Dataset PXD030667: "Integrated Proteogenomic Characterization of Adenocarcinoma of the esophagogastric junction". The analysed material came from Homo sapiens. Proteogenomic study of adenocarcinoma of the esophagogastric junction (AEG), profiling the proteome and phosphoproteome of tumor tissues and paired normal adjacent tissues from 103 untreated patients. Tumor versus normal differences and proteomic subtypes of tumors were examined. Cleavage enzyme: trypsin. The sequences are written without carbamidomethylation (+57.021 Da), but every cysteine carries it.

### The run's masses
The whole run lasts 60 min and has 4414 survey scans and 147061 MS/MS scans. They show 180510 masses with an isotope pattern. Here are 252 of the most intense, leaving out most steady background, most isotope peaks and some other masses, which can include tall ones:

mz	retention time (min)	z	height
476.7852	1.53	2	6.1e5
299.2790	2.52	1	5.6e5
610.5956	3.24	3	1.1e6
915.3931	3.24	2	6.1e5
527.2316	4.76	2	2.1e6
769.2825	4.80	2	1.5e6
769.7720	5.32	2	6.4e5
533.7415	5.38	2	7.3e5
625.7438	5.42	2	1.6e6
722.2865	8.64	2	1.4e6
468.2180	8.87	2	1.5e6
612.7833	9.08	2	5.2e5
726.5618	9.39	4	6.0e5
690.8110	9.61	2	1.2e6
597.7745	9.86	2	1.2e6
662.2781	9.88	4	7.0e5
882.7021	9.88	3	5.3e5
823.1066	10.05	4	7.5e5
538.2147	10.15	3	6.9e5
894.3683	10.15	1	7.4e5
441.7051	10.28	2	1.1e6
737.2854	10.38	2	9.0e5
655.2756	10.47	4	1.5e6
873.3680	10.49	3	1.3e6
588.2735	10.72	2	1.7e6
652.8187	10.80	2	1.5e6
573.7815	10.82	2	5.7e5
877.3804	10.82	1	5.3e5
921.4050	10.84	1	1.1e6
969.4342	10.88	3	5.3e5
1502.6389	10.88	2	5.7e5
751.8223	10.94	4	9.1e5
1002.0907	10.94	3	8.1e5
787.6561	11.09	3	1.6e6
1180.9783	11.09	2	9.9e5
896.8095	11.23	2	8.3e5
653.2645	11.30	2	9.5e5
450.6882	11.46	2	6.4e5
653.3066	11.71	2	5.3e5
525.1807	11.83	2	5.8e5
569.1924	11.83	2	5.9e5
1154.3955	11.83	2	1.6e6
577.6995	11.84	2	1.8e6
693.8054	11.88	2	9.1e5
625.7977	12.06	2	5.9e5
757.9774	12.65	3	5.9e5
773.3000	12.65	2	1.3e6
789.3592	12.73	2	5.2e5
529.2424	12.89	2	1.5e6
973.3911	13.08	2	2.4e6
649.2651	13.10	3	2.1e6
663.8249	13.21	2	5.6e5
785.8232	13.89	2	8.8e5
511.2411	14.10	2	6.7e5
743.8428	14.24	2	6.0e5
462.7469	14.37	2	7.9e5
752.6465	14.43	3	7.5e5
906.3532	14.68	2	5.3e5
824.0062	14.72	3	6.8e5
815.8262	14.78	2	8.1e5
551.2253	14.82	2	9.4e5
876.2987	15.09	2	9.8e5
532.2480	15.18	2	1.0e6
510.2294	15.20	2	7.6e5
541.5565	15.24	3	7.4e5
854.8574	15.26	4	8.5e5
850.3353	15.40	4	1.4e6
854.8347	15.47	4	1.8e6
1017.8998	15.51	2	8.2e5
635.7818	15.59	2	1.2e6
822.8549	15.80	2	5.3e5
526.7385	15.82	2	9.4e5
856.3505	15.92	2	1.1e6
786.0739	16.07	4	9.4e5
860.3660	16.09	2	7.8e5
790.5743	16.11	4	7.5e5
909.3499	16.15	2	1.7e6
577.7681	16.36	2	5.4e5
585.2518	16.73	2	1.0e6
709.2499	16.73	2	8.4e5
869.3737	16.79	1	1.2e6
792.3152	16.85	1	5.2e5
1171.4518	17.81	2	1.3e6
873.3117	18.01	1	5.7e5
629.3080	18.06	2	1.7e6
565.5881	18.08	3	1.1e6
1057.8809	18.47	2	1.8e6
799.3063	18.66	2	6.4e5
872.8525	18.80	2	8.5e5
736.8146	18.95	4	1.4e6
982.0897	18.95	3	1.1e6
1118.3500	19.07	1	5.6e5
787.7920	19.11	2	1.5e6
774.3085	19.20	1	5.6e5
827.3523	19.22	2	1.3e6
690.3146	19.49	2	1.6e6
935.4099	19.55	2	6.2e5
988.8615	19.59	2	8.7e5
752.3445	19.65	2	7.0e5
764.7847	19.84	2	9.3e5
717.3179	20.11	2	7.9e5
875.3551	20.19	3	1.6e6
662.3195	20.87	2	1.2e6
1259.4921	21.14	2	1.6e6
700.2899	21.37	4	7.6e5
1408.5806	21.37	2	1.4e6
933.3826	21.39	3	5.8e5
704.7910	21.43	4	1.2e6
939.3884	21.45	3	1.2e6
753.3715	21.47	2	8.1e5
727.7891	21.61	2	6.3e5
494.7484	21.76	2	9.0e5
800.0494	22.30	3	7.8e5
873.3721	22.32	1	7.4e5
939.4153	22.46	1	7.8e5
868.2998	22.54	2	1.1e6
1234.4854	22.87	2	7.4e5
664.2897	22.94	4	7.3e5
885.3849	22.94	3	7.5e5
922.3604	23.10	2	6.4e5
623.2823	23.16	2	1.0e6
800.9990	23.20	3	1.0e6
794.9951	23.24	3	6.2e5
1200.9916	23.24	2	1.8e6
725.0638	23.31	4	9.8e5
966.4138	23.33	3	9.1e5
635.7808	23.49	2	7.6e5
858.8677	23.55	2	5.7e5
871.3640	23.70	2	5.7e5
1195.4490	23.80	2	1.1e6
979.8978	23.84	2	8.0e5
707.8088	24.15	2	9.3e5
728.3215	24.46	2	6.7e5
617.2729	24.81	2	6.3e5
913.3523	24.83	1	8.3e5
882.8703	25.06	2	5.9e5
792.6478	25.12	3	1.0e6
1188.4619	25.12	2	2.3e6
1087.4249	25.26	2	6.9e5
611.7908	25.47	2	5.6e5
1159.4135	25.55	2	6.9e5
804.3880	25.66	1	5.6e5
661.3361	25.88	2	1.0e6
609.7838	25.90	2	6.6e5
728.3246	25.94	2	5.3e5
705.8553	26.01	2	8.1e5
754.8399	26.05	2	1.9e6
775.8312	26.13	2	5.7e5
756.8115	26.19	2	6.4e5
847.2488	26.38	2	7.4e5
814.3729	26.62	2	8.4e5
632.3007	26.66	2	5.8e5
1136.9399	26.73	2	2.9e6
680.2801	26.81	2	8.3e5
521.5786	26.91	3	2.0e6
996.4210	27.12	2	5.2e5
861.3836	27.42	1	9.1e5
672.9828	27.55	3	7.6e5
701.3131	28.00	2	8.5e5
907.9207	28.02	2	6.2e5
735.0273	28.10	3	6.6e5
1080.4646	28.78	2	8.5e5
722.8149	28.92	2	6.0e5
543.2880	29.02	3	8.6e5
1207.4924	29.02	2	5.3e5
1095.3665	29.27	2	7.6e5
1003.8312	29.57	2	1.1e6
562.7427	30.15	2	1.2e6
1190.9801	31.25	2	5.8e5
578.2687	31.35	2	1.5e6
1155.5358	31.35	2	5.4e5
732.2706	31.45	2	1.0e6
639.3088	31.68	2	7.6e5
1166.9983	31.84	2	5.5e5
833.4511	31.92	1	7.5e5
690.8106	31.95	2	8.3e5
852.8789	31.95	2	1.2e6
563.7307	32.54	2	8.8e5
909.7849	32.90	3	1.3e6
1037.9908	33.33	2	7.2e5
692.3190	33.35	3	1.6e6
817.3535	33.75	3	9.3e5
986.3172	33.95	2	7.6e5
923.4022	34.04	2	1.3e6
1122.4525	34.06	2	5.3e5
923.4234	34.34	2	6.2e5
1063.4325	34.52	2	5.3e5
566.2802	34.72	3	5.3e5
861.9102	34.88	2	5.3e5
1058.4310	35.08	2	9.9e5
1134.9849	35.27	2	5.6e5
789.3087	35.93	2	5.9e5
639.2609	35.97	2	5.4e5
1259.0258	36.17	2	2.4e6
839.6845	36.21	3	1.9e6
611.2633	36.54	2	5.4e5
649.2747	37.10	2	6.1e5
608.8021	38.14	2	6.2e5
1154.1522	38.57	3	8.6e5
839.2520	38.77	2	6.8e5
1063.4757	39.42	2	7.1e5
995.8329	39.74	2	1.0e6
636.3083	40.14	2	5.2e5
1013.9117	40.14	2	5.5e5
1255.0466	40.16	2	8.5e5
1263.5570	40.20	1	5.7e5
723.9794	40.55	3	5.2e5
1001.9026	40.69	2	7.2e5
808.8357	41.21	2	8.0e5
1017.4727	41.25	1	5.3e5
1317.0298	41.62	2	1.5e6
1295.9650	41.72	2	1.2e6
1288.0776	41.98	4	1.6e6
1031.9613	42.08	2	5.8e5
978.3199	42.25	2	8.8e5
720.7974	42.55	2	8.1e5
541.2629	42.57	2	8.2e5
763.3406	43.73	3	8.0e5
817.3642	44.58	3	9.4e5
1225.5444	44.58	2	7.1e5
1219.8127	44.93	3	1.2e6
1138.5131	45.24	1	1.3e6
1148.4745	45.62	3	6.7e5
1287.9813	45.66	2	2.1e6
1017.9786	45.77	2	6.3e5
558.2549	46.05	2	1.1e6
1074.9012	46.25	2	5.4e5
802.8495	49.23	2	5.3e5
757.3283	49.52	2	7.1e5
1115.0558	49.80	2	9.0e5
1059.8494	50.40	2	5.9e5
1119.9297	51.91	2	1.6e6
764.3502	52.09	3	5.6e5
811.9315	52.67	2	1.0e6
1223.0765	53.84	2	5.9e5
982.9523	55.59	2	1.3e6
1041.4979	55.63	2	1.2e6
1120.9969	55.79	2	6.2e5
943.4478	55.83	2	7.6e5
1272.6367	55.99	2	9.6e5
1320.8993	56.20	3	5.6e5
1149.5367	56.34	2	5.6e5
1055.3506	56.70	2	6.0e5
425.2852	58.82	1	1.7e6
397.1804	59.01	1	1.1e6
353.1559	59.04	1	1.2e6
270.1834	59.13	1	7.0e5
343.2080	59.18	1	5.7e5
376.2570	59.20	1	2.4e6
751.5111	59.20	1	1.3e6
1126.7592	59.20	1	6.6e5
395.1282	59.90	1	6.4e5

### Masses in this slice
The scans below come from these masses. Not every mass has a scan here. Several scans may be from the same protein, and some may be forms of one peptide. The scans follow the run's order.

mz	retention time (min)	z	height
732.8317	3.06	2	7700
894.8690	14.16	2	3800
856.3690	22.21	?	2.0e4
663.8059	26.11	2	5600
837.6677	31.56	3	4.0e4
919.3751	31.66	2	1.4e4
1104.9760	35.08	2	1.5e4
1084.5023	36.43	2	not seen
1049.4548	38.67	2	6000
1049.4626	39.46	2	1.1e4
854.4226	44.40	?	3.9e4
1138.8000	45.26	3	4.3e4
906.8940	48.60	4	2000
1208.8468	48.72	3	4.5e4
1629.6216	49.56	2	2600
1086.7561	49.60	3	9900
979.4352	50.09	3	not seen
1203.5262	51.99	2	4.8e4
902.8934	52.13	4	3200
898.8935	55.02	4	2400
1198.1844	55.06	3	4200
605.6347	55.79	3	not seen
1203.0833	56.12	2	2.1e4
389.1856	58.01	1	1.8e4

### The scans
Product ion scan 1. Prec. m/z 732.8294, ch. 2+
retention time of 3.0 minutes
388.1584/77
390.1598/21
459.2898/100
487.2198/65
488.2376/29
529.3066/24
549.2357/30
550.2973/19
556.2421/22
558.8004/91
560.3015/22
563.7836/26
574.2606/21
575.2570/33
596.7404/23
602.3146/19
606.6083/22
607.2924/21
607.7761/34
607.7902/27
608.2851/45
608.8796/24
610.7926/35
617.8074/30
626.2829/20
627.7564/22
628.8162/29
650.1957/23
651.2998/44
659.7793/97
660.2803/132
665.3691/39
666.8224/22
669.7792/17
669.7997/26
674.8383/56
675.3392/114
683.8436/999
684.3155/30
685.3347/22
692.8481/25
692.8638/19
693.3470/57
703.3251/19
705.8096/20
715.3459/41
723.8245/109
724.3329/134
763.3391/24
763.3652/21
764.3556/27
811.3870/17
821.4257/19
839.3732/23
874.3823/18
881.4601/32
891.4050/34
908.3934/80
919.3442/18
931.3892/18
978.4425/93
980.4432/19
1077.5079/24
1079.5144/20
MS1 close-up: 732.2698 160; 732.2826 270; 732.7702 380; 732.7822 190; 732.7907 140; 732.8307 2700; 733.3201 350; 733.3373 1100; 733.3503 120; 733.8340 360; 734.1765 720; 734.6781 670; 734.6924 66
Best match: YSHVSQHS[Phospho]PSKK - 98%
Assigned peaks: 683.8436 parent-H3PO4^2; 724.3329 parent-H2O^2+i; 660.2803 b11^2+i; 723.8245 parent-H2O^2; 459.2898 y4; 659.7793 b11^2; 978.4425 y8; 558.8004 y10-H3PO4^2; 908.3934 b8-H3PO4; 388.1584 b3; 487.2198 b4; 608.2851 y5-H2O; 651.2998 y11^2; 665.3691 y6-H3PO4; 610.7926 b11-H3PO4^2; 891.4050 y7; 684.3155 b6-H2O; 607.7902 y10^2; 763.3391 y6; 1077.5079 y9; 839.3732 b7; 556.2421 b5-H2O; 574.2606 b5; 626.2829 y5; 602.3146 y11-H3PO4^2; 874.3823 y7-NH3

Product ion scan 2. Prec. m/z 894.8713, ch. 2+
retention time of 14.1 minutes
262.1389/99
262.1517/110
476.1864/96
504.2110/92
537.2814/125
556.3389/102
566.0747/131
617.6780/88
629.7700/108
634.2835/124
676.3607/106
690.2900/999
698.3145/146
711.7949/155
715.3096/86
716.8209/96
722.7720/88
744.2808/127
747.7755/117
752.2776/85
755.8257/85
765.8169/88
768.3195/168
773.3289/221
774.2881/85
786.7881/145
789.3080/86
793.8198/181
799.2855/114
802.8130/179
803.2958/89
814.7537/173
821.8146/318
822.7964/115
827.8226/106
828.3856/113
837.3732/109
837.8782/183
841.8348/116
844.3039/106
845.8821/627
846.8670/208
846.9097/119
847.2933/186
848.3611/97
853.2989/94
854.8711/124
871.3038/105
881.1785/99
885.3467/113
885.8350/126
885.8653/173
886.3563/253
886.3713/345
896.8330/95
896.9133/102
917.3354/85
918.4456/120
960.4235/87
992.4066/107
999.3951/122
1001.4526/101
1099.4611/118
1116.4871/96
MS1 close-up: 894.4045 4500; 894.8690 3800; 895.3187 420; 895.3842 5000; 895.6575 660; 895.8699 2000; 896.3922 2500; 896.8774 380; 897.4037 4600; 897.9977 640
Best match: M[Oxidation]AQEVDT[Phospho]AQGAEMRR - 50% / GGCNGLNQCLT[Phospho]ATQSK - 15%
The fragments do not clearly separate these candidates.
Assigned peaks (top candidate): 690.2900 b6; 845.8821 parent-H3PO4^2; 886.3713 parent-H2O^2+i; 886.3563 parent-NH3^2; 773.3289 b7-H3PO4; 885.8653 parent-H2O^2; 918.4456 y8; 1099.4611 y9; 871.3038 b7; 476.1864 b4; 853.2989 b7-H2O

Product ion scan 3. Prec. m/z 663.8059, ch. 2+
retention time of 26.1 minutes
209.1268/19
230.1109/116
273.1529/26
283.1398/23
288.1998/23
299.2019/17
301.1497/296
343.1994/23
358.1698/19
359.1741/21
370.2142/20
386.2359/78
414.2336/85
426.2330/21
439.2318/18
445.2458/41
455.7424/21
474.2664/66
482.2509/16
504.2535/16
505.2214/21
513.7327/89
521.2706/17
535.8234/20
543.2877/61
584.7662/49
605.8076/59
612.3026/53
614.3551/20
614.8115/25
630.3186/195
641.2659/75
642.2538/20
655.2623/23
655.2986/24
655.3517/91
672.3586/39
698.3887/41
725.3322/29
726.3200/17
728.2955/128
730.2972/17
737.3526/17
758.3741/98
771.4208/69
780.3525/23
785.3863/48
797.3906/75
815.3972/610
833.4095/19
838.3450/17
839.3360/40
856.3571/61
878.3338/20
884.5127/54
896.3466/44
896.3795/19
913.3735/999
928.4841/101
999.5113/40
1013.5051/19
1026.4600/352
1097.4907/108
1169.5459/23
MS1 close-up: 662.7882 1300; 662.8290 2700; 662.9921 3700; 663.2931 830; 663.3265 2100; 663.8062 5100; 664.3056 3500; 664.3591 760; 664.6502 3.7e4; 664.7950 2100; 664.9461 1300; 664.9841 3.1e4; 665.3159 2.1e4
Best match: SAAAIGQSS[Phospho]GELR - 98%
Assigned peaks: 913.3735 y8; 815.3972 y8-H3PO4; 1026.4600 y9; 301.1497 b4; 630.3186 y6-H3PO4; 728.2955 y6; 230.1109 b3; 1097.4907 y10; 928.4841 y9-H3PO4; 758.3741 y7-H3PO4; 513.7327 y9^2; 414.2336 b5; 386.2359 a5; 641.2659 y5; 474.2664 y4; 543.2877 y5-H3PO4; 856.3571 y7; 584.7662 y11^2; 896.3466 y8-NH3; 839.3360 y7-NH3; 999.5113 y10-H3PO4; 273.1529 a4; 614.8115 parent-H3PO4^2; 655.2986 parent-NH3^2; 283.1398 b4-H2O; 288.1998 y2; 505.2214 y9-NH3^2; 838.3450 y7-H2O

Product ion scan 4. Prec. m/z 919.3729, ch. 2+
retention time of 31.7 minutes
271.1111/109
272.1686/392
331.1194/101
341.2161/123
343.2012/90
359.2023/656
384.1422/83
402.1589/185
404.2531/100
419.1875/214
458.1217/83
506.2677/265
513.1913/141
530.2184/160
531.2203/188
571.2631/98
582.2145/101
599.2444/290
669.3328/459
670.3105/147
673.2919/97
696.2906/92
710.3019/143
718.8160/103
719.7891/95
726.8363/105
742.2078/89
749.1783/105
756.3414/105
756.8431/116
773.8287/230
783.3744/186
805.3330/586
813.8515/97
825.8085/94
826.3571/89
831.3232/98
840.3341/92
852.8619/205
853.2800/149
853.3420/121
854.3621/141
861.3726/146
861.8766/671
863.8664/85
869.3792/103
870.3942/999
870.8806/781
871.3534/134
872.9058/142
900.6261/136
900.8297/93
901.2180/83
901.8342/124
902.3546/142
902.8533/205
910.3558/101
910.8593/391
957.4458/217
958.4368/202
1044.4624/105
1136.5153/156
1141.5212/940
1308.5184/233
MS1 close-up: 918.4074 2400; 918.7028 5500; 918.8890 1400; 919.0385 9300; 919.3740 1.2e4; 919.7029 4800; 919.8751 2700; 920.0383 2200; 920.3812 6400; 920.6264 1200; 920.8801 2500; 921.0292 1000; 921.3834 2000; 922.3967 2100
Best match: ASENQS[Phospho]PSSSNYFSPR - 99%
Assigned peaks: 1141.5212 y10; 359.2023 y3; 669.3328 y5; 272.1686 y2; 910.8593 parent-NH3^2; 599.2444 b6-H3PO4; 506.2677 y4; 1308.5184 y11; 957.4458 y8; 783.3744 y6; 402.1589 b4; 530.2184 b5; 513.1913 b5-NH3; 1044.4624 y9; 910.3558 parent-H2O^2; 831.3232 y14-H2O^2; 571.2631 y10^2; 696.2906 b7-H3PO4; 840.3341 y14^2

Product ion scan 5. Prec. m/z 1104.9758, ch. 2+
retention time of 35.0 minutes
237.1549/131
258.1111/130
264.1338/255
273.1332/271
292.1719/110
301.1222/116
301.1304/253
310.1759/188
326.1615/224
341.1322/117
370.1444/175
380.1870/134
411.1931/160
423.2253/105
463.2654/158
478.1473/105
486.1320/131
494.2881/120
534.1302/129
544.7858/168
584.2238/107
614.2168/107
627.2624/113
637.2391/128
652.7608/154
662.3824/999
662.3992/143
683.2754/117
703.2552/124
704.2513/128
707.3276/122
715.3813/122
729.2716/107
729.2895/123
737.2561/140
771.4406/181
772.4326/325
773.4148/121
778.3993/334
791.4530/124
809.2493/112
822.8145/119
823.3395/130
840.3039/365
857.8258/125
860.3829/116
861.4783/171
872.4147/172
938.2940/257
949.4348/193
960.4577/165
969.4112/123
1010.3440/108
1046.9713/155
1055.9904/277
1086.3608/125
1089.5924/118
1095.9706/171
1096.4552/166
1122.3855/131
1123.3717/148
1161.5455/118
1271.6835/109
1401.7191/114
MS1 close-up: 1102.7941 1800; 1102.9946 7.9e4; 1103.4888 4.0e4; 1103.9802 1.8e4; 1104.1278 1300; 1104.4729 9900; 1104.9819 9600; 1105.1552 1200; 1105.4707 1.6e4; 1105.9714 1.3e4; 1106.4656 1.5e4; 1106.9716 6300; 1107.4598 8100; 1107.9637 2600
Best match: HYS[Phospho]PEDEPSPEAQPIAAYK - 99%
Assigned peaks: 662.3824 y6; 840.3039 b7-H3PO4; 1055.9904 parent-H3PO4^2; 273.1332 a2; 938.2940 b7; 301.1304 b2; 310.1759 y2; 370.1444 b3-H3PO4; 861.4783 y8; 1095.9706 parent-H2O^2; 1096.4552 parent-NH3^2; 1122.3855 b9; 773.4148 y7-NH3; 822.8145 b14^2; 809.2493 b6; 1271.6835 y12

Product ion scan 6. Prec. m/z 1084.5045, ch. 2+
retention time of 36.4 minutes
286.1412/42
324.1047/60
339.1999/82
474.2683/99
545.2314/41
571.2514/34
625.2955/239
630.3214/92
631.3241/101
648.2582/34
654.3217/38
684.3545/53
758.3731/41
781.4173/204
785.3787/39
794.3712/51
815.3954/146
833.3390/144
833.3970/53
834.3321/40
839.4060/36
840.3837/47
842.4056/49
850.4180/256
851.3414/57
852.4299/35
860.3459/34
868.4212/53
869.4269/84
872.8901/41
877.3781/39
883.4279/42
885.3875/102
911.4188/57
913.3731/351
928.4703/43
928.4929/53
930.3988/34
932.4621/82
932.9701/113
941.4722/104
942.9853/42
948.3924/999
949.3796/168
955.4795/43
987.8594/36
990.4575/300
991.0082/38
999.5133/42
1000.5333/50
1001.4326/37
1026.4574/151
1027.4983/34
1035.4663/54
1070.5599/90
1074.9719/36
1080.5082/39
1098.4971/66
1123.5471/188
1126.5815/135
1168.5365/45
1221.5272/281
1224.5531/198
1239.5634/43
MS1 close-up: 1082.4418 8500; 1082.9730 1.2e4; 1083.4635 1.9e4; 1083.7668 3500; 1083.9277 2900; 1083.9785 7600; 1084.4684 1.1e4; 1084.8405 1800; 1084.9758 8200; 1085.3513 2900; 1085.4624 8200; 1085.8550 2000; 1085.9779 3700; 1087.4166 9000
Relative to scan 3, the neutral mass is about 841.40 Da heavier. The peaks in common include that scan's y4, y8 and y9.
Best match: STPLQGGSNSAAAIGQSS[Phospho]GELR - 60% / STPLQGGSNSAAAIGQS[Phospho]SGELR - 40%
Positional isomers that this scan does not fully resolve.
Assigned peaks (top candidate): 913.3731 y8; 990.4575 y20^2; 1026.4574 y9; 815.3954 y8-H3PO4; 941.4722 y20-H3PO4^2; 885.3875 y18^2; 474.2683 y4; 630.3214 y6-H3PO4; 1070.5599 y11-H3PO4; 339.1999 PLQ internal; 911.4188 b10-H2O; 928.4929 y9-H3PO4; 842.4056 b9; 1168.5365 y11; 1239.5634 y12; 286.1412 b3; 999.5133 y10-H3PO4; 758.3731 y7-H3PO4

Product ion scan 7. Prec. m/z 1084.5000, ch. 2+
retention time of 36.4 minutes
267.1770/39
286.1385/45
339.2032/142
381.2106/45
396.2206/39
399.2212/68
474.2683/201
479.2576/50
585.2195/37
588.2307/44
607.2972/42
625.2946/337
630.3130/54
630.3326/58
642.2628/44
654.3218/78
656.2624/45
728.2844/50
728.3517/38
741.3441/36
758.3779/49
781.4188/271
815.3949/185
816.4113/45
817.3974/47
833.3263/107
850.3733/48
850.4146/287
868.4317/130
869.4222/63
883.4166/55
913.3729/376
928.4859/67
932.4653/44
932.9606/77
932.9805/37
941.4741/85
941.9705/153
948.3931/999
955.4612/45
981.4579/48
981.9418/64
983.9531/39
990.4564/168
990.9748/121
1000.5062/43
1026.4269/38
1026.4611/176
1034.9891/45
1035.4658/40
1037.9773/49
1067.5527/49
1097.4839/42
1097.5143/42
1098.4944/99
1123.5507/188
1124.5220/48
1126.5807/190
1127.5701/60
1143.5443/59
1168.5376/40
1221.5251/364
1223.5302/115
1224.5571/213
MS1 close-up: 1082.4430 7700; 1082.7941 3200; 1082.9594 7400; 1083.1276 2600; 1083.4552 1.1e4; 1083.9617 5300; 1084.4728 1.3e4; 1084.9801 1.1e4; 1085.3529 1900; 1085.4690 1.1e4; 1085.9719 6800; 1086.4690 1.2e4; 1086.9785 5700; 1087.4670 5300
Compared with scan 3, the neutral mass is about 841.39 Da heavier. Recurring here: scan 3's y4, y6, y8, y9 and y10.
Best match: STPLQGGSNSAAAIGQSS[Phospho]GELR - 70% / STPLQGGSNSAAAIGQS[Phospho]SGELR - 30%
Positional isomers that this scan does not fully resolve.
Assigned peaks (top candidate): 913.3729 y8; 474.2683 y4; 815.3949 y8-H3PO4; 1026.4611 y9; 990.4564 y20^2; 941.9705 y20-H3PO4^2+i; 339.2032 PLQ internal; 941.4741 y20-H3PO4^2; 399.2212 b4; 928.4859 y9-H3PO4; 981.9418 y20-NH3^2; 630.3130 y6-H3PO4; 728.2844 y6; 758.3779 y7-H3PO4; 981.4579 y20-H2O^2; 1124.5220 b13-H2O; 286.1385 b3; 381.2106 b4-H2O; 1097.4839 y10; 1168.5376 y11; 396.2206 PLQG internal; 728.3517 b8

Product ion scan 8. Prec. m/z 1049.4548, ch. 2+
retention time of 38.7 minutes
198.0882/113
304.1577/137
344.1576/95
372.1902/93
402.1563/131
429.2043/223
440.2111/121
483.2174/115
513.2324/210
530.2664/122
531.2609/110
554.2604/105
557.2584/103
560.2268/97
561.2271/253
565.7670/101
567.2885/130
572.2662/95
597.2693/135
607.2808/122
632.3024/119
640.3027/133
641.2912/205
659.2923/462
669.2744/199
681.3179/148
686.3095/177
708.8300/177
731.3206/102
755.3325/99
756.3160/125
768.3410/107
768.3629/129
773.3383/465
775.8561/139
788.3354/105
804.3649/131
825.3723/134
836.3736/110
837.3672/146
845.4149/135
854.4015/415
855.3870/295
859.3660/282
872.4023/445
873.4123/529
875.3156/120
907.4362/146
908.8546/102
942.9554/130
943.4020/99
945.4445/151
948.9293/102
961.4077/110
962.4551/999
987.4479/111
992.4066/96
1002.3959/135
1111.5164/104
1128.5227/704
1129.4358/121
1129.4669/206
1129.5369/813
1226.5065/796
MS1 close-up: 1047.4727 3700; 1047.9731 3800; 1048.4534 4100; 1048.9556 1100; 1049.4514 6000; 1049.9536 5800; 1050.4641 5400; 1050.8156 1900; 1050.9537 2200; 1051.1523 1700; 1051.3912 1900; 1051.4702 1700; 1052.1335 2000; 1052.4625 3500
Best match: NVSAGTQDVPS[Phospho]PPSDYVER - 99%
Assigned peaks: 962.4551 y8; 1226.5065 y10; 1128.5227 y10-H3PO4; 773.3383 b8; 872.4023 b9; 854.4015 b9-H2O; 855.3870 b9-NH3; 429.2043 b5; 513.2324 b6-NH3; 1129.4669 y9; 641.2912 b7-NH3; 945.4445 y8-NH3; 681.3179 y5; 304.1577 y2; 640.3027 b7-H2O; 768.3629 y6; 756.3160 b8-NH3; 530.2664 b6; 440.2111 QDVP internal; 755.3325 b8-H2O; 372.1902 b4

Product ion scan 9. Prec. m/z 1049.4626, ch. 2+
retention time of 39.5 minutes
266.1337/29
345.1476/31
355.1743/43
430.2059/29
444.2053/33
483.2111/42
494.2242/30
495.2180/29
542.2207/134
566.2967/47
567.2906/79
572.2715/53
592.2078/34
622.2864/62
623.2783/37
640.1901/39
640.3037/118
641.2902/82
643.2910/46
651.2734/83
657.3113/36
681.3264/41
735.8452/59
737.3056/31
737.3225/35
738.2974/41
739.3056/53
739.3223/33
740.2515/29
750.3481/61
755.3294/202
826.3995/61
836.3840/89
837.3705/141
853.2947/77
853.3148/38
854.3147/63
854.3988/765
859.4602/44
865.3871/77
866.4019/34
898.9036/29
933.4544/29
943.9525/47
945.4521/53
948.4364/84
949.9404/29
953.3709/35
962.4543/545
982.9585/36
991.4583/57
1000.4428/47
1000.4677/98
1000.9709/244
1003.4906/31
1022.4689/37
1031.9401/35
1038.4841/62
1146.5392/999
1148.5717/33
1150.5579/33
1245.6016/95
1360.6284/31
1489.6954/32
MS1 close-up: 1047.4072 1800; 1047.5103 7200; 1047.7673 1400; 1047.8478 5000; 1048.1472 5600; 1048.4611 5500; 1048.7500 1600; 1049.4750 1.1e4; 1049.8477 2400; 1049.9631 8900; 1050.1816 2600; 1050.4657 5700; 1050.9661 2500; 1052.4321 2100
Best match: NVS[Phospho]AGTQDVPSPPSDYVER - 60% / NVSAGT[Phospho]QDVPSPPSDYVER - 30%
Positional isomers that this scan does not fully resolve.
Assigned peaks (top candidate): 1146.5392 y10; 854.3988 b9-H3PO4; 962.4543 y8; 755.3294 b8-H3PO4; 640.3037 b7-H3PO4; 1000.4677 parent-H3PO4^2; 1245.6016 y11; 1038.4841 b11-H3PO4; 750.3481 y6-H2O; 735.8452 y13-H2O^2; 566.2967 y4; 681.3264 y5; 853.3148 b8; 592.2078 b6-H2O; 444.2053 TQDV internal; 1360.6284 y12

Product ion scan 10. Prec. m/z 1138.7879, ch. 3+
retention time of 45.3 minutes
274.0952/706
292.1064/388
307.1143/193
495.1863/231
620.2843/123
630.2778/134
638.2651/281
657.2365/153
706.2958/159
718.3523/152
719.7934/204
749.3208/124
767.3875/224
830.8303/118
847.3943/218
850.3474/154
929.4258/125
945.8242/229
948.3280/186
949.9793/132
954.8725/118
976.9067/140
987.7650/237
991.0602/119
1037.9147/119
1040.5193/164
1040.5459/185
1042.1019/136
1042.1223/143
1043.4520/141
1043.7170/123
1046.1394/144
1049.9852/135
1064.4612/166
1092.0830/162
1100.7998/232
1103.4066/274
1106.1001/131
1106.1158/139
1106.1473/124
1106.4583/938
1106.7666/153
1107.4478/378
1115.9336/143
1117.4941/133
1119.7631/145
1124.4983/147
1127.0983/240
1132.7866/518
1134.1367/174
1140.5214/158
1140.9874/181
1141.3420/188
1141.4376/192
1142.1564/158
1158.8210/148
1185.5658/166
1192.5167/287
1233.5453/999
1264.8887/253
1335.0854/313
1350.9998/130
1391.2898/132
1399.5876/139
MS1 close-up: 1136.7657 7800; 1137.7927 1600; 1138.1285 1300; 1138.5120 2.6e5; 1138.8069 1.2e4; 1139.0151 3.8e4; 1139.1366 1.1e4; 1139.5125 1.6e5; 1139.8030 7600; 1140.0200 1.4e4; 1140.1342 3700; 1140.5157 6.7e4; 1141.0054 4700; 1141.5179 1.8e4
Best match: RTEQDHYETDYTTGGES[Phospho]CDELEEDWIR - 35% / RTEQDHYETDYT[Phospho]TGGESCDELEEDWIR - 10% / RTEQDHYETDYTT[Phospho]GGESCDELEEDWIR - 5% / RTEQDHYETDY[Phospho]TTGGESCDELEEDWIR - 5%
Positional isomers that this scan does not fully resolve.
Assigned peaks (top candidate): 1132.7866 parent-H2O^3; 638.2651 b10^2; 847.3943 y6; 719.7934 b11^2; 718.3523 y5; 976.9067 b17-H3PO4^2; 1106.1158 parent-H3PO4^3; 630.2778 b5

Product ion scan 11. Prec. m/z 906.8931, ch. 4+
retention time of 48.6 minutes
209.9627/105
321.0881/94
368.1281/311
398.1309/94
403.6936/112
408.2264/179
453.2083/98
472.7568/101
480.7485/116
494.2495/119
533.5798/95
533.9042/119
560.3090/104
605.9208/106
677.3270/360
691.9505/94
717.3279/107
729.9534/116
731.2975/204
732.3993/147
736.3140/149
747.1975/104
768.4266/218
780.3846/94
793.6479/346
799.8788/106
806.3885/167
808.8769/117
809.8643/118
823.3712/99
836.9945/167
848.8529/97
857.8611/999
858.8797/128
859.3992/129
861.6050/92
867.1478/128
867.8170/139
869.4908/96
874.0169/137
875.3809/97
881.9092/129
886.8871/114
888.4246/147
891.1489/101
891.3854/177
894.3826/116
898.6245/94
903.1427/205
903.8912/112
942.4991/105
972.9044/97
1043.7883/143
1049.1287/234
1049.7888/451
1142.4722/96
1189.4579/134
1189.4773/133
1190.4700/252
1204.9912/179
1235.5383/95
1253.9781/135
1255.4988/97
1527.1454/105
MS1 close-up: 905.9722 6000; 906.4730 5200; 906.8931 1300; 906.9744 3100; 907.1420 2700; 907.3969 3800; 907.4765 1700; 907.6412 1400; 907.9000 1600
Best match: M[Oxidation]GYLPVQTVLEGDNM[Oxidation]ETPASSPQLSHDDTHS[Phospho]R - 35% / M[Oxidation]GYLPVQTVLEGDNM[Oxidation]ETPASS[Phospho]PQLSHDDTHSR - 20% / M[Oxidation]GYLPVQTVLEGDNM[Oxidation]ETPASSPQLSHDDT[Phospho]HSR - 15% / M[Oxidation]GYLPVQTVLEGDNM[Oxidation]ETPASSPQLS[Phospho]HDDTHSR - 10%
Positional isomers that this scan does not fully resolve.
Assigned peaks (top candidate): 857.8611 y15^2; 677.3270 b6; 368.1281 b3; 1204.9912 y22-H3PO4^2; 888.4246 b8-H2O; 874.0169 y23^3; 1253.9781 y22^2; 1189.4773 y21^2; 859.3992 y16-H3PO4^2; 808.8769 y15-H3PO4^2; 605.9208 y16^3; 453.2083 LSHD internal; 848.8529 y15-H2O^2; 972.9044 y17^2

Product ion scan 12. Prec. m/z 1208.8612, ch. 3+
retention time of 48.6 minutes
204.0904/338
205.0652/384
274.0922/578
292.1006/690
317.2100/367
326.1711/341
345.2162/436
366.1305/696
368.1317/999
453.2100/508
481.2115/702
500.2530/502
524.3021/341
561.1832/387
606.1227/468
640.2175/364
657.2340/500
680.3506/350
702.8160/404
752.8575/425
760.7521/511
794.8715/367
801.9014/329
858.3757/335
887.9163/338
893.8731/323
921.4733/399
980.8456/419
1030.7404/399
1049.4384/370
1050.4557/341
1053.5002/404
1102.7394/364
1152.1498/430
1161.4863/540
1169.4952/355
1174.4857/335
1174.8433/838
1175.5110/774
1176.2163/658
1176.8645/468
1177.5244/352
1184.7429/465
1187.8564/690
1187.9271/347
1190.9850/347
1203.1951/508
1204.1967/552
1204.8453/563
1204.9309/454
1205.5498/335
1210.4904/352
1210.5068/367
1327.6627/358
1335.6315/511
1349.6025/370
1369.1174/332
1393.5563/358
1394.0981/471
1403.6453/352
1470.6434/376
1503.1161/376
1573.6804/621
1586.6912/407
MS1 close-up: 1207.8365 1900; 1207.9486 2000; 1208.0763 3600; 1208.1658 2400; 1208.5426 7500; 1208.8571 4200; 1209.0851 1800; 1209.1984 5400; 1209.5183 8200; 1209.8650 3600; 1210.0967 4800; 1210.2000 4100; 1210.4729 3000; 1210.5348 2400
Best match: M[Oxidation]GYLPVQTVLEGDNM[Oxidation]ETPASSPQLS[Phospho]HDDTHSR - 25% / M[Oxidation]GYLPVQTVLEGDNM[Oxidation]ETPASS[Phospho]PQLSHDDTHSR - 20% / M[Oxidation]GYLPVQTVLEGDNM[Oxidation]ETPAS[Phospho]SPQLSHDDTHSR - 10% / M[Oxidation]GYLPVQTVLEGDNM[Oxidation]ET[Phospho]PASSPQLSHDDTHSR - 5%
Positional isomers that this scan does not fully resolve.
Assigned peaks (top candidate): 368.1317 b3; 481.2115 b4; 1176.2163 parent-H3PO4^3; 1203.1951 parent-NH3^3; 500.2530 y4; 205.0652 b2; 1177.5244 y10-H3PO4

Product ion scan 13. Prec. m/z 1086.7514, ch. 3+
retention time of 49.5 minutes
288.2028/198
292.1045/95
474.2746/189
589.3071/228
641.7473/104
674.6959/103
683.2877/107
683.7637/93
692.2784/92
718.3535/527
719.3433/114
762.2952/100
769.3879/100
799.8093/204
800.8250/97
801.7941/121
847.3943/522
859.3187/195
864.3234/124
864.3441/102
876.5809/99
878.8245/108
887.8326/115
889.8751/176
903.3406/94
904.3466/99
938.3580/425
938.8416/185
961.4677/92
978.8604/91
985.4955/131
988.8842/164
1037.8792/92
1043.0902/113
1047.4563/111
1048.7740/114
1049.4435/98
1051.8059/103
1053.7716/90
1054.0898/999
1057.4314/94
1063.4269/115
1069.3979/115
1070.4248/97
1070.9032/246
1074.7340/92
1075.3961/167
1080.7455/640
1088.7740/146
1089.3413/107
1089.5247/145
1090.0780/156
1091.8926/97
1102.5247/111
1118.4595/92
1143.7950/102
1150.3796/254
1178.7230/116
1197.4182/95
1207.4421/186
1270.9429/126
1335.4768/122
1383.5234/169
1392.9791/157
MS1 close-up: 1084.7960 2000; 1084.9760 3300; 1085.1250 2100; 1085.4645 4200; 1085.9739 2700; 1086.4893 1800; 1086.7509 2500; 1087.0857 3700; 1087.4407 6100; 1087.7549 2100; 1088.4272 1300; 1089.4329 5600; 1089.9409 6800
Best match: TEQDHYETDYTTGGES[Phospho]CDELEEDWIR - 90% / TEQDHYETDYTT[Phospho]GGESCDELEEDWIR - 5%
Positional isomers that this scan does not fully resolve.
Assigned peaks (top candidate): 1054.0898 parent-H3PO4^3; 1080.7455 parent-H2O^3; 718.3535 y5; 847.3943 y6; 938.3580 y15^2; 589.3071 y4; 799.8093 b14^2; 288.2028 y2; 859.3187 y13^2; 474.2746 y3; 938.8416 b16-H2O^2; 1383.5234 b11; 988.8842 y16^2; 1392.9791 b23^2; 1089.5247 y8; 1270.9429 b21^2; 1335.4768 b22^2; 887.8326 y14^2; 878.8245 y14-H2O^2; 641.7473 b10^2; 864.3441 b15^2; 762.2952 b13-H2O^2; 904.3466 b7+i; 1070.4248 y17^2; 1197.4182 b20-H2O^2; 903.3406 b7; 683.7637 b11-NH3^2; 692.2784 b11^2; 978.8604 b17-H3PO4^2

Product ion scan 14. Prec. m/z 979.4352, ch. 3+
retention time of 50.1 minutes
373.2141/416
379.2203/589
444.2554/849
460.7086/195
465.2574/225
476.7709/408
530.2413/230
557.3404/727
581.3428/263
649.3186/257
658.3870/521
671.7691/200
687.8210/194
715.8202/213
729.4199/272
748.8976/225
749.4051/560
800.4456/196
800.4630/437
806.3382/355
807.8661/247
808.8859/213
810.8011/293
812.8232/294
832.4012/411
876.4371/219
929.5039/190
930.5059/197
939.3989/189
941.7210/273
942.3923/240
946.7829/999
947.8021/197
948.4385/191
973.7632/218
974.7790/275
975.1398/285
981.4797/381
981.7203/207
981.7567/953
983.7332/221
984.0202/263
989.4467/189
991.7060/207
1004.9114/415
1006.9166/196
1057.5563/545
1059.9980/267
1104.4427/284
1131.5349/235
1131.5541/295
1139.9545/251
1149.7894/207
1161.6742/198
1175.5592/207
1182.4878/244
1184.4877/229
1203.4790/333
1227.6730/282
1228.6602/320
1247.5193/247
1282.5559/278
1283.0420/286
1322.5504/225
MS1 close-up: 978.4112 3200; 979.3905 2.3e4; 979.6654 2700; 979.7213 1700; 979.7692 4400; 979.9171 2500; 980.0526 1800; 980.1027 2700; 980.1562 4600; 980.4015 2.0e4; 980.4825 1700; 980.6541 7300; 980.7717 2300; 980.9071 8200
Best match: ELDDDERDVDAS[Phospho]PTAGLQEAATLAPTR - 90%
Assigned peaks: 946.7829 parent-H3PO4^3; 444.2554 y4; 557.3404 y5; 1057.5563 y10; 658.3870 y6; 800.4630 y8; 373.2141 y3; 832.4012 y16^2; 806.3382 b15-H3PO4^2; 810.8011 b14-H2O^2; 1104.4427 b20^2; 1227.6730 y12; 1282.5559 b24^2; 729.4199 y7; 1139.9545 b21^2; 1184.4877 b10-H2O; 465.2574 y9^2; 748.8976 y15^2; 1322.5504 b25-NH3^2; 876.4371 y18-H3PO4^2; 973.7632 parent-NH3^3; 671.7691 b12-H3PO4^2; 930.5059 y9+i; 929.5039 y9

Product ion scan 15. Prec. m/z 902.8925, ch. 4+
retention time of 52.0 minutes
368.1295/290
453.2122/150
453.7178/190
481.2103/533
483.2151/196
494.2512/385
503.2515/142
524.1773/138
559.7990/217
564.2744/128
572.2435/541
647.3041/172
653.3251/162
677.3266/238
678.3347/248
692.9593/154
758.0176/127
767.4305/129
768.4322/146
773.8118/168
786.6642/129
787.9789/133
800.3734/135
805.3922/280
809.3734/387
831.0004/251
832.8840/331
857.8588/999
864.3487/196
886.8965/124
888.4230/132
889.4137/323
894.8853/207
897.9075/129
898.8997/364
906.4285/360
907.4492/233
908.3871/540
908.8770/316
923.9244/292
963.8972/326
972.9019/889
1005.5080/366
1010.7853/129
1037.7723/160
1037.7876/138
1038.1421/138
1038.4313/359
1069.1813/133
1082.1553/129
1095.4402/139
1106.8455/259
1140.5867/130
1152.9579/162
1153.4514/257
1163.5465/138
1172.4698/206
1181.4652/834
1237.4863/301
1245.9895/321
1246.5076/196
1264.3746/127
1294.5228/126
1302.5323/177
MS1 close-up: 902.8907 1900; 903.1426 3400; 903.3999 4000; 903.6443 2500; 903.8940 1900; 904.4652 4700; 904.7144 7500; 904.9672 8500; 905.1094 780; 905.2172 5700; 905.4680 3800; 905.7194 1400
Best match: M[Oxidation]GYLPVQTVLEGDNMETPASSPQLSHDDTHS[Phospho]R - 25% / M[Oxidation]GYLPVQTVLEGDNMETPASSPQLSHDDT[Phospho]HSR - 20% / M[Oxidation]GYLPVQTVLEGDNMETPASS[Phospho]PQLSHDDTHSR - 20% / M[Oxidation]GYLPVQTVLEGDNMETPASSPQLS[Phospho]HDDTHSR - 15%
Positional isomers that this scan does not fully resolve.
Assigned peaks (top candidate): 857.8588 y15^2; 972.9019 y17^2; 1181.4652 y21^2; 572.2435 y15^3; 908.3871 y16^2; 481.2103 b4; 1005.5080 b9; 906.4285 b8; 1038.4313 y18^2; 963.8972 y17-H2O^2; 889.4137 b8-NH3; 1245.9895 y22^2; 1237.4863 y22-NH3^2; 923.9244 y17-H3PO4^2; 368.1295 b3; 805.3922 b7; 1153.4514 y20^2+i; 831.0004 y22^3; 677.3266 b6; 1172.4698 y21-H2O^2; 1302.5323 y23^2; 773.8118 y13^2; 1152.9579 y20^2; 453.2122 a4; 1095.4402 y19^2; 787.9789 y21^3; 888.4230 b8-H2O; 886.8965 parent-CH4SO^4

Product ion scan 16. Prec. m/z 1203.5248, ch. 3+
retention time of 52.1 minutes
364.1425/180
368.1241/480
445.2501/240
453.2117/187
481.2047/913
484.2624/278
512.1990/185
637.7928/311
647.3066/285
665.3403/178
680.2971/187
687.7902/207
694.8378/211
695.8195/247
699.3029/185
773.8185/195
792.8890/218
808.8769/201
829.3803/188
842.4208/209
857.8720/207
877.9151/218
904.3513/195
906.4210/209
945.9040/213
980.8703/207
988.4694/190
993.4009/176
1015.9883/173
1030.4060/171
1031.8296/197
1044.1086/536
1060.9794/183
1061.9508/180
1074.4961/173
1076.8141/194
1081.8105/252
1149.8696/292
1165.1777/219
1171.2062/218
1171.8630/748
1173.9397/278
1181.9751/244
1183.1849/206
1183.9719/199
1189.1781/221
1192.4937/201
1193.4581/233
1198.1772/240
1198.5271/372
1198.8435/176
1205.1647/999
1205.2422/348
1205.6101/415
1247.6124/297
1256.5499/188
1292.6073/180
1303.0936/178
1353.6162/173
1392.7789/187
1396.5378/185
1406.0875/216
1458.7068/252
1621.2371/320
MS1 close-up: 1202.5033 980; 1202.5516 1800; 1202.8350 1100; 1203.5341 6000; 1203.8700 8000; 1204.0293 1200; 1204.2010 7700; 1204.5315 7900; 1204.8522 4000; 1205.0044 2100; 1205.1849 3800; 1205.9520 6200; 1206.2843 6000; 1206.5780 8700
Best match: M[Oxidation]GYLPVQTVLEGDNMETPASSPQLS[Phospho]HDDTHSR - 30% / M[Oxidation]GYLPVQTVLEGDNMETPASS[Phospho]PQLSHDDTHSR - 20% / M[Oxidation]GYLPVQTVLEGDNMETPASSPQLSHDDTHS[Phospho]R - 20% / M[Oxidation]GYLPVQTVLEGDNMETPASSPQLSHDDT[Phospho]HSR - 15%
Positional isomers that this scan does not fully resolve.
Assigned peaks (top candidate): 481.2047 b4; 368.1241 b3; 1621.2371 y29^2; 637.7928 y11-H3PO4^2; 1247.6124 b11; 906.4210 b8; 857.8720 y15^2; 808.8769 y15-H3PO4^2; 773.8185 y13^2; 988.4694 b9-NH3; 453.2117 a4; 1303.0936 y24-H3PO4^2; 1353.6162 y25-H3PO4^2

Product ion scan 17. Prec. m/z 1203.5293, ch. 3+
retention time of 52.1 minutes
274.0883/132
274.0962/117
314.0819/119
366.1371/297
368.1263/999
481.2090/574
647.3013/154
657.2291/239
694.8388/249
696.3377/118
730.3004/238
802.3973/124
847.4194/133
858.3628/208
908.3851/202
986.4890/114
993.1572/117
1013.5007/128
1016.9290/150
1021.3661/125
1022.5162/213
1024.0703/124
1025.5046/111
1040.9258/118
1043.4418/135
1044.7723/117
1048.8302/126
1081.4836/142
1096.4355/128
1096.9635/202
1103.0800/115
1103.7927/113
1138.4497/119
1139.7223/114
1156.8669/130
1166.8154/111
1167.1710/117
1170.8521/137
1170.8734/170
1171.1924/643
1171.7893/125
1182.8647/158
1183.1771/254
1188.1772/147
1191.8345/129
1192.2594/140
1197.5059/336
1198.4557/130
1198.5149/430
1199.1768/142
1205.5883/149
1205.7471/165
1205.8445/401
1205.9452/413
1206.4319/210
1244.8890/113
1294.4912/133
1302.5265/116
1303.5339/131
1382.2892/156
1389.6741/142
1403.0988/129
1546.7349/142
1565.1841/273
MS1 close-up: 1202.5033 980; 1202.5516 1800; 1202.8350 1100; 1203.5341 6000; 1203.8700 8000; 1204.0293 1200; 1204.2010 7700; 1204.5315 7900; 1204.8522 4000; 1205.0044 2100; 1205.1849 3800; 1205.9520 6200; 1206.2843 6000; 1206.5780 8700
Best match: M[Oxidation]GYLPVQTVLEGDNMETPASSPQLS[Phospho]HDDTHSR - 20% / M[Oxidation]GYLPVQTVLEGDNMETPASSPQLSHDDTHS[Phospho]R - 15% / M[Oxidation]GYLPVQTVLEGDNMETPASS[Phospho]PQLSHDDTHSR - 10% / M[Oxidation]GYLPVQTVLEGDNMETPASSPQLSHDDT[Phospho]HSR - 5%
Positional isomers that this scan does not fully resolve.
Assigned peaks (top candidate): 368.1263 b3; 481.2090 b4; 1197.5059 parent-H2O^3; 730.3004 y6; 908.3851 y16^2; 1170.8734 parent-H3PO4^3; 1302.5265 y23^2

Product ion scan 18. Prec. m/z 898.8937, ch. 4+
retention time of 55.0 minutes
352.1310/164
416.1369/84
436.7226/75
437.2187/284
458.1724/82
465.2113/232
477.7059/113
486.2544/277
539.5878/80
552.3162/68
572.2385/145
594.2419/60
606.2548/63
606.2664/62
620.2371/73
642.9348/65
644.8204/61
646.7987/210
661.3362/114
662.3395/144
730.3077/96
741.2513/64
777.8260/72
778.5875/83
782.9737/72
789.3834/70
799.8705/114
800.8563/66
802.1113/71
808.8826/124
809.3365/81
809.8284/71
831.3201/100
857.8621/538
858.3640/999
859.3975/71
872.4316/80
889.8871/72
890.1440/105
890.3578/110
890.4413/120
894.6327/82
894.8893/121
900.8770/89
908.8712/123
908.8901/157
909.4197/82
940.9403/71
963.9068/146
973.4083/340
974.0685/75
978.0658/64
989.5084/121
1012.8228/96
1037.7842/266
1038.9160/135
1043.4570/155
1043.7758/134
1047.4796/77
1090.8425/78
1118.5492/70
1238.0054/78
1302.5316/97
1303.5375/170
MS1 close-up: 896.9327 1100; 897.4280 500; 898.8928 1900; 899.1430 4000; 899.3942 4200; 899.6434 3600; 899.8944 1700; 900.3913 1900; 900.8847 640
Best match: MGYLPVQTVLEGDNMETPASS[Phospho]PQLSHDDTHSR - 70% / MGYLPVQTVLEGDNMETPAS[Phospho]SPQLSHDDTHSR - 20%
Positional isomers that this scan does not fully resolve.
Assigned peaks (top candidate): 858.3640 y15^2+i; 857.8621 y15^2; 437.2187 a4; 465.2113 b4; 646.7987 y11^2; 352.1310 b3; 1043.4570 y28^3; 963.9068 y17-H2O^2; 572.2385 y15^3; 808.8826 y15-H3PO4^2; 894.8893 parent-NH3^4+i; 989.5084 b9; 890.4413 b8; 661.3362 b6; 477.7059 y8^2; 1302.5316 y23^2; 730.3077 y6; 416.1369 EGDN internal; 894.6327 parent-NH3^4; 809.3365 y14^2; 872.4316 b8-H2O; 859.3975 y16-H3PO4^2; 789.3834 b7

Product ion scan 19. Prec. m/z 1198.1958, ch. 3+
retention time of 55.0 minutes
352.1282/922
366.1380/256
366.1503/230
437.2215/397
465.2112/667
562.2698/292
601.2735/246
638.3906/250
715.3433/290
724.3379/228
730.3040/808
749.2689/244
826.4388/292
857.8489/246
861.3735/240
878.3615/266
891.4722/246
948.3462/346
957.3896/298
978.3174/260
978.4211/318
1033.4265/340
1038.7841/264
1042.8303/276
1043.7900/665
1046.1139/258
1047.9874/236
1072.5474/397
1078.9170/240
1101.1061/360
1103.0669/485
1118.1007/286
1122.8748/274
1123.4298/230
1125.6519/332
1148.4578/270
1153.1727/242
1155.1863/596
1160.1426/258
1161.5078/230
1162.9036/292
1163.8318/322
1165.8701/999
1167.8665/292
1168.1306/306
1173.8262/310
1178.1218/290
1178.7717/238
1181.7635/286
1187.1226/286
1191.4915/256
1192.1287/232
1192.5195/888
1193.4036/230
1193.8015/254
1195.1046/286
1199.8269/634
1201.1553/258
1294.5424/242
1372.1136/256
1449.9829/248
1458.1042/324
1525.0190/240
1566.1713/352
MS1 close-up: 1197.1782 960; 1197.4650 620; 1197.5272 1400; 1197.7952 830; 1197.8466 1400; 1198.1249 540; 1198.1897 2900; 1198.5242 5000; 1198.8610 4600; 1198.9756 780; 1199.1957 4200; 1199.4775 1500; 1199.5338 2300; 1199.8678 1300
Best match: MGYLPVQTVLEGDNMETPASS[Phospho]PQLSHDDTHSR - 25% / MGYLPVQTVLEGDNMETPASSPQLS[Phospho]HDDTHSR - 20% / MGYLPVQTVLEGDNMETPAS[Phospho]SPQLSHDDTHSR - 10%
Positional isomers that this scan does not fully resolve.
Assigned peaks (top candidate): 352.1282 b3; 730.3040 y6; 465.2112 b4; 1458.1042 y26-NH3^2; 857.8489 y15^2

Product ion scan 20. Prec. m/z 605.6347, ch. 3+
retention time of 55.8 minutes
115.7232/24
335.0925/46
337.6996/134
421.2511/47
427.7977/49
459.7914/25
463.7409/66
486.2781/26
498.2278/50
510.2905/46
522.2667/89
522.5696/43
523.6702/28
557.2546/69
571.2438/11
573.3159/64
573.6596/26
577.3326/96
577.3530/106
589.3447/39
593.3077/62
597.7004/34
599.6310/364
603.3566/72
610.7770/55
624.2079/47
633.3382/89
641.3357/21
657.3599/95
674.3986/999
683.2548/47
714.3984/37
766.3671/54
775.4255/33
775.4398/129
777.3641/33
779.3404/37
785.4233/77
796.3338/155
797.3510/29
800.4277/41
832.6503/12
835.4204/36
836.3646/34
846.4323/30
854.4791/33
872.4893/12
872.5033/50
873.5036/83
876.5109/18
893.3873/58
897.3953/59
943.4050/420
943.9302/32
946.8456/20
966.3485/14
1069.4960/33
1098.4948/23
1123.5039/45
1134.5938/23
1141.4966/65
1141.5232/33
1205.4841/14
Best match: IRS[Phospho]FPDFPTPGVVFR - 99%
Assigned peaks: 674.3986 y6; 943.4050 b7; 599.6310 parent-H2O^3; 796.3338 b6; 337.6996 y6^2; 775.4398 y7; 577.3530 y5; 657.3599 y6-NH3; 522.2667 b9-H3PO4^2; 1141.4966 b9; 610.7770 b10-H2O^2; 872.5033 y8; 421.2511 y3; 510.2905 y9^2; 1123.5039 b9-H2O; 854.4791 y8-H2O; 486.2781 b4-H3PO4; 1134.5938 y10

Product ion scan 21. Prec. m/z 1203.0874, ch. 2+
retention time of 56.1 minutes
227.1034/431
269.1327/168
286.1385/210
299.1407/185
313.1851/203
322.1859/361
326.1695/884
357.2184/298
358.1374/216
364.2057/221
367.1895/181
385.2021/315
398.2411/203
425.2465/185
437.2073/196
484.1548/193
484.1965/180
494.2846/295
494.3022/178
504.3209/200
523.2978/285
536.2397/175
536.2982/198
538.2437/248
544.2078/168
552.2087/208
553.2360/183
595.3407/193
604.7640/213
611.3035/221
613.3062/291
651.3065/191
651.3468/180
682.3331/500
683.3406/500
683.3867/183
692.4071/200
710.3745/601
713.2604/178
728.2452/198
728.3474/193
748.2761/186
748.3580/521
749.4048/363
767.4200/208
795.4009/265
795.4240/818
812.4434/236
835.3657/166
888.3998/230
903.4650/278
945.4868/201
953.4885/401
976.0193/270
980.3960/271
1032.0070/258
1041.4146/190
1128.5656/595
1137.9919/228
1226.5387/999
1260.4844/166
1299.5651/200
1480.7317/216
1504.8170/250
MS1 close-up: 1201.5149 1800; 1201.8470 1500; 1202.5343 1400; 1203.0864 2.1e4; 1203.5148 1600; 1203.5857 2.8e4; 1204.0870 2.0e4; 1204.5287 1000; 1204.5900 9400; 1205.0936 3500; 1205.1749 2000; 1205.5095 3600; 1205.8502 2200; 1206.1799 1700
Best match: STPVPEVVQELPLTS[Phospho]PVDDFR - 80% / STPVPEVVQELPLT[Phospho]SPVDDFR - 5%
Positional isomers that this scan does not fully resolve.
Assigned peaks (top candidate): 1226.5387 y10; 326.1695 VPE internal; 710.3745 b7; 1128.5656 y10-H3PO4; 748.3580 y6; 682.3331 PEVVQE internal; 322.1859 y2; 385.2021 b4; 611.3035 b6; 604.7640 y10-H2O^2; 286.1385 b3; 437.2073 y3; 651.3065 y5

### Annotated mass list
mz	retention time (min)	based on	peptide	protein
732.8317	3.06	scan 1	YSHVSQHS[Phospho]PSKK	PDCD11
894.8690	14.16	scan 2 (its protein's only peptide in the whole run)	M[Oxidation]AQEVDT[Phospho]AQGAEMRR (uncertain)	CLN5, if the peptide is right (rests on one peptide)
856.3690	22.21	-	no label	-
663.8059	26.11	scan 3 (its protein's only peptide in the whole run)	SAAAIGQSS[Phospho]GELR	B4GALT1 (rests on one peptide)
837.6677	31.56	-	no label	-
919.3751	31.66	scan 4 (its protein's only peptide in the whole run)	ASENQS[Phospho]PSSSNYFSPR	ZBTB22 (rests on one peptide)
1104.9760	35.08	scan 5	HYS[Phospho]PEDEPSPEAQPIAAYK	Uncharacterized protein FLJ45252 (Q6ZSR9)
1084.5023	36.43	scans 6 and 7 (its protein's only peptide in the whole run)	STPLQGGSNSAAAIGQSS[Phospho]GELR (site uncertain)	B4GALT1 (rests on one peptide)
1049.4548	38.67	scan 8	NVSAGTQDVPS[Phospho]PPSDYVER	OCLN
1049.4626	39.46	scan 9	NVS[Phospho]AGTQDVPSPPSDYVER (site uncertain)	OCLN
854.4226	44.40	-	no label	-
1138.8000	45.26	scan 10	RTEQDHYETDYTTGGES[Phospho]CDELEEDWIR (only a guess)	OCLN, if the peptide is right
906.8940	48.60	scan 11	M[Oxidation]GYLPVQTVLEGDNM[Oxidation]ETPASSPQLSHDDTHS[Phospho]R (only a guess)	DMD, if the peptide is right
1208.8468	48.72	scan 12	M[Oxidation]GYLPVQTVLEGDNM[Oxidation]ETPASSPQLS[Phospho]HDDTHSR (only a guess)	DMD, if the peptide is right
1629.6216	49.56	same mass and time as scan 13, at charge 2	TEQDHYETDYTTGGES[Phospho]CDELEEDWIR (site uncertain)	OCLN
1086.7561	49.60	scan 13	TEQDHYETDYTTGGES[Phospho]CDELEEDWIR (site uncertain)	OCLN
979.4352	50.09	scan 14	ELDDDERDVDAS[Phospho]PTAGLQEAATLAPTR	PIEZO1
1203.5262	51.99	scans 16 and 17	M[Oxidation]GYLPVQTVLEGDNMETPASSPQLS[Phospho]HDDTHSR (site uncertain)	DMD
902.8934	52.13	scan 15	M[Oxidation]GYLPVQTVLEGDNMETPASSPQLSHDDTHS[Phospho]R (only a guess)	DMD, if the peptide is right
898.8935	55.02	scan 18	MGYLPVQTVLEGDNMETPASS[Phospho]PQLSHDDTHSR (site uncertain)	DMD
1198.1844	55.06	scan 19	MGYLPVQTVLEGDNMETPASS[Phospho]PQLSHDDTHSR (only a guess)	DMD, if the peptide is right
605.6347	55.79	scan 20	IRS[Phospho]FPDFPTPGVVFR	APRT
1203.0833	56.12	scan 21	STPVPEVVQELPLTS[Phospho]PVDDFR (site uncertain)	OCLN
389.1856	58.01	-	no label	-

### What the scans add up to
- Scans 3, 6 and 7: 2 peptides of Beta-1,4-galactosyltransferase 1 (B4GALT1, P15291). These scans cover residues 57-78 of its 398 residues.
- Scans 8, 9, 13 and 21: 3 peptides of Occludin (OCLN, Q16625). These scans cover residues 300-318, 344-364 and 393-418 of its 522 residues. Scan 10 may belong here too.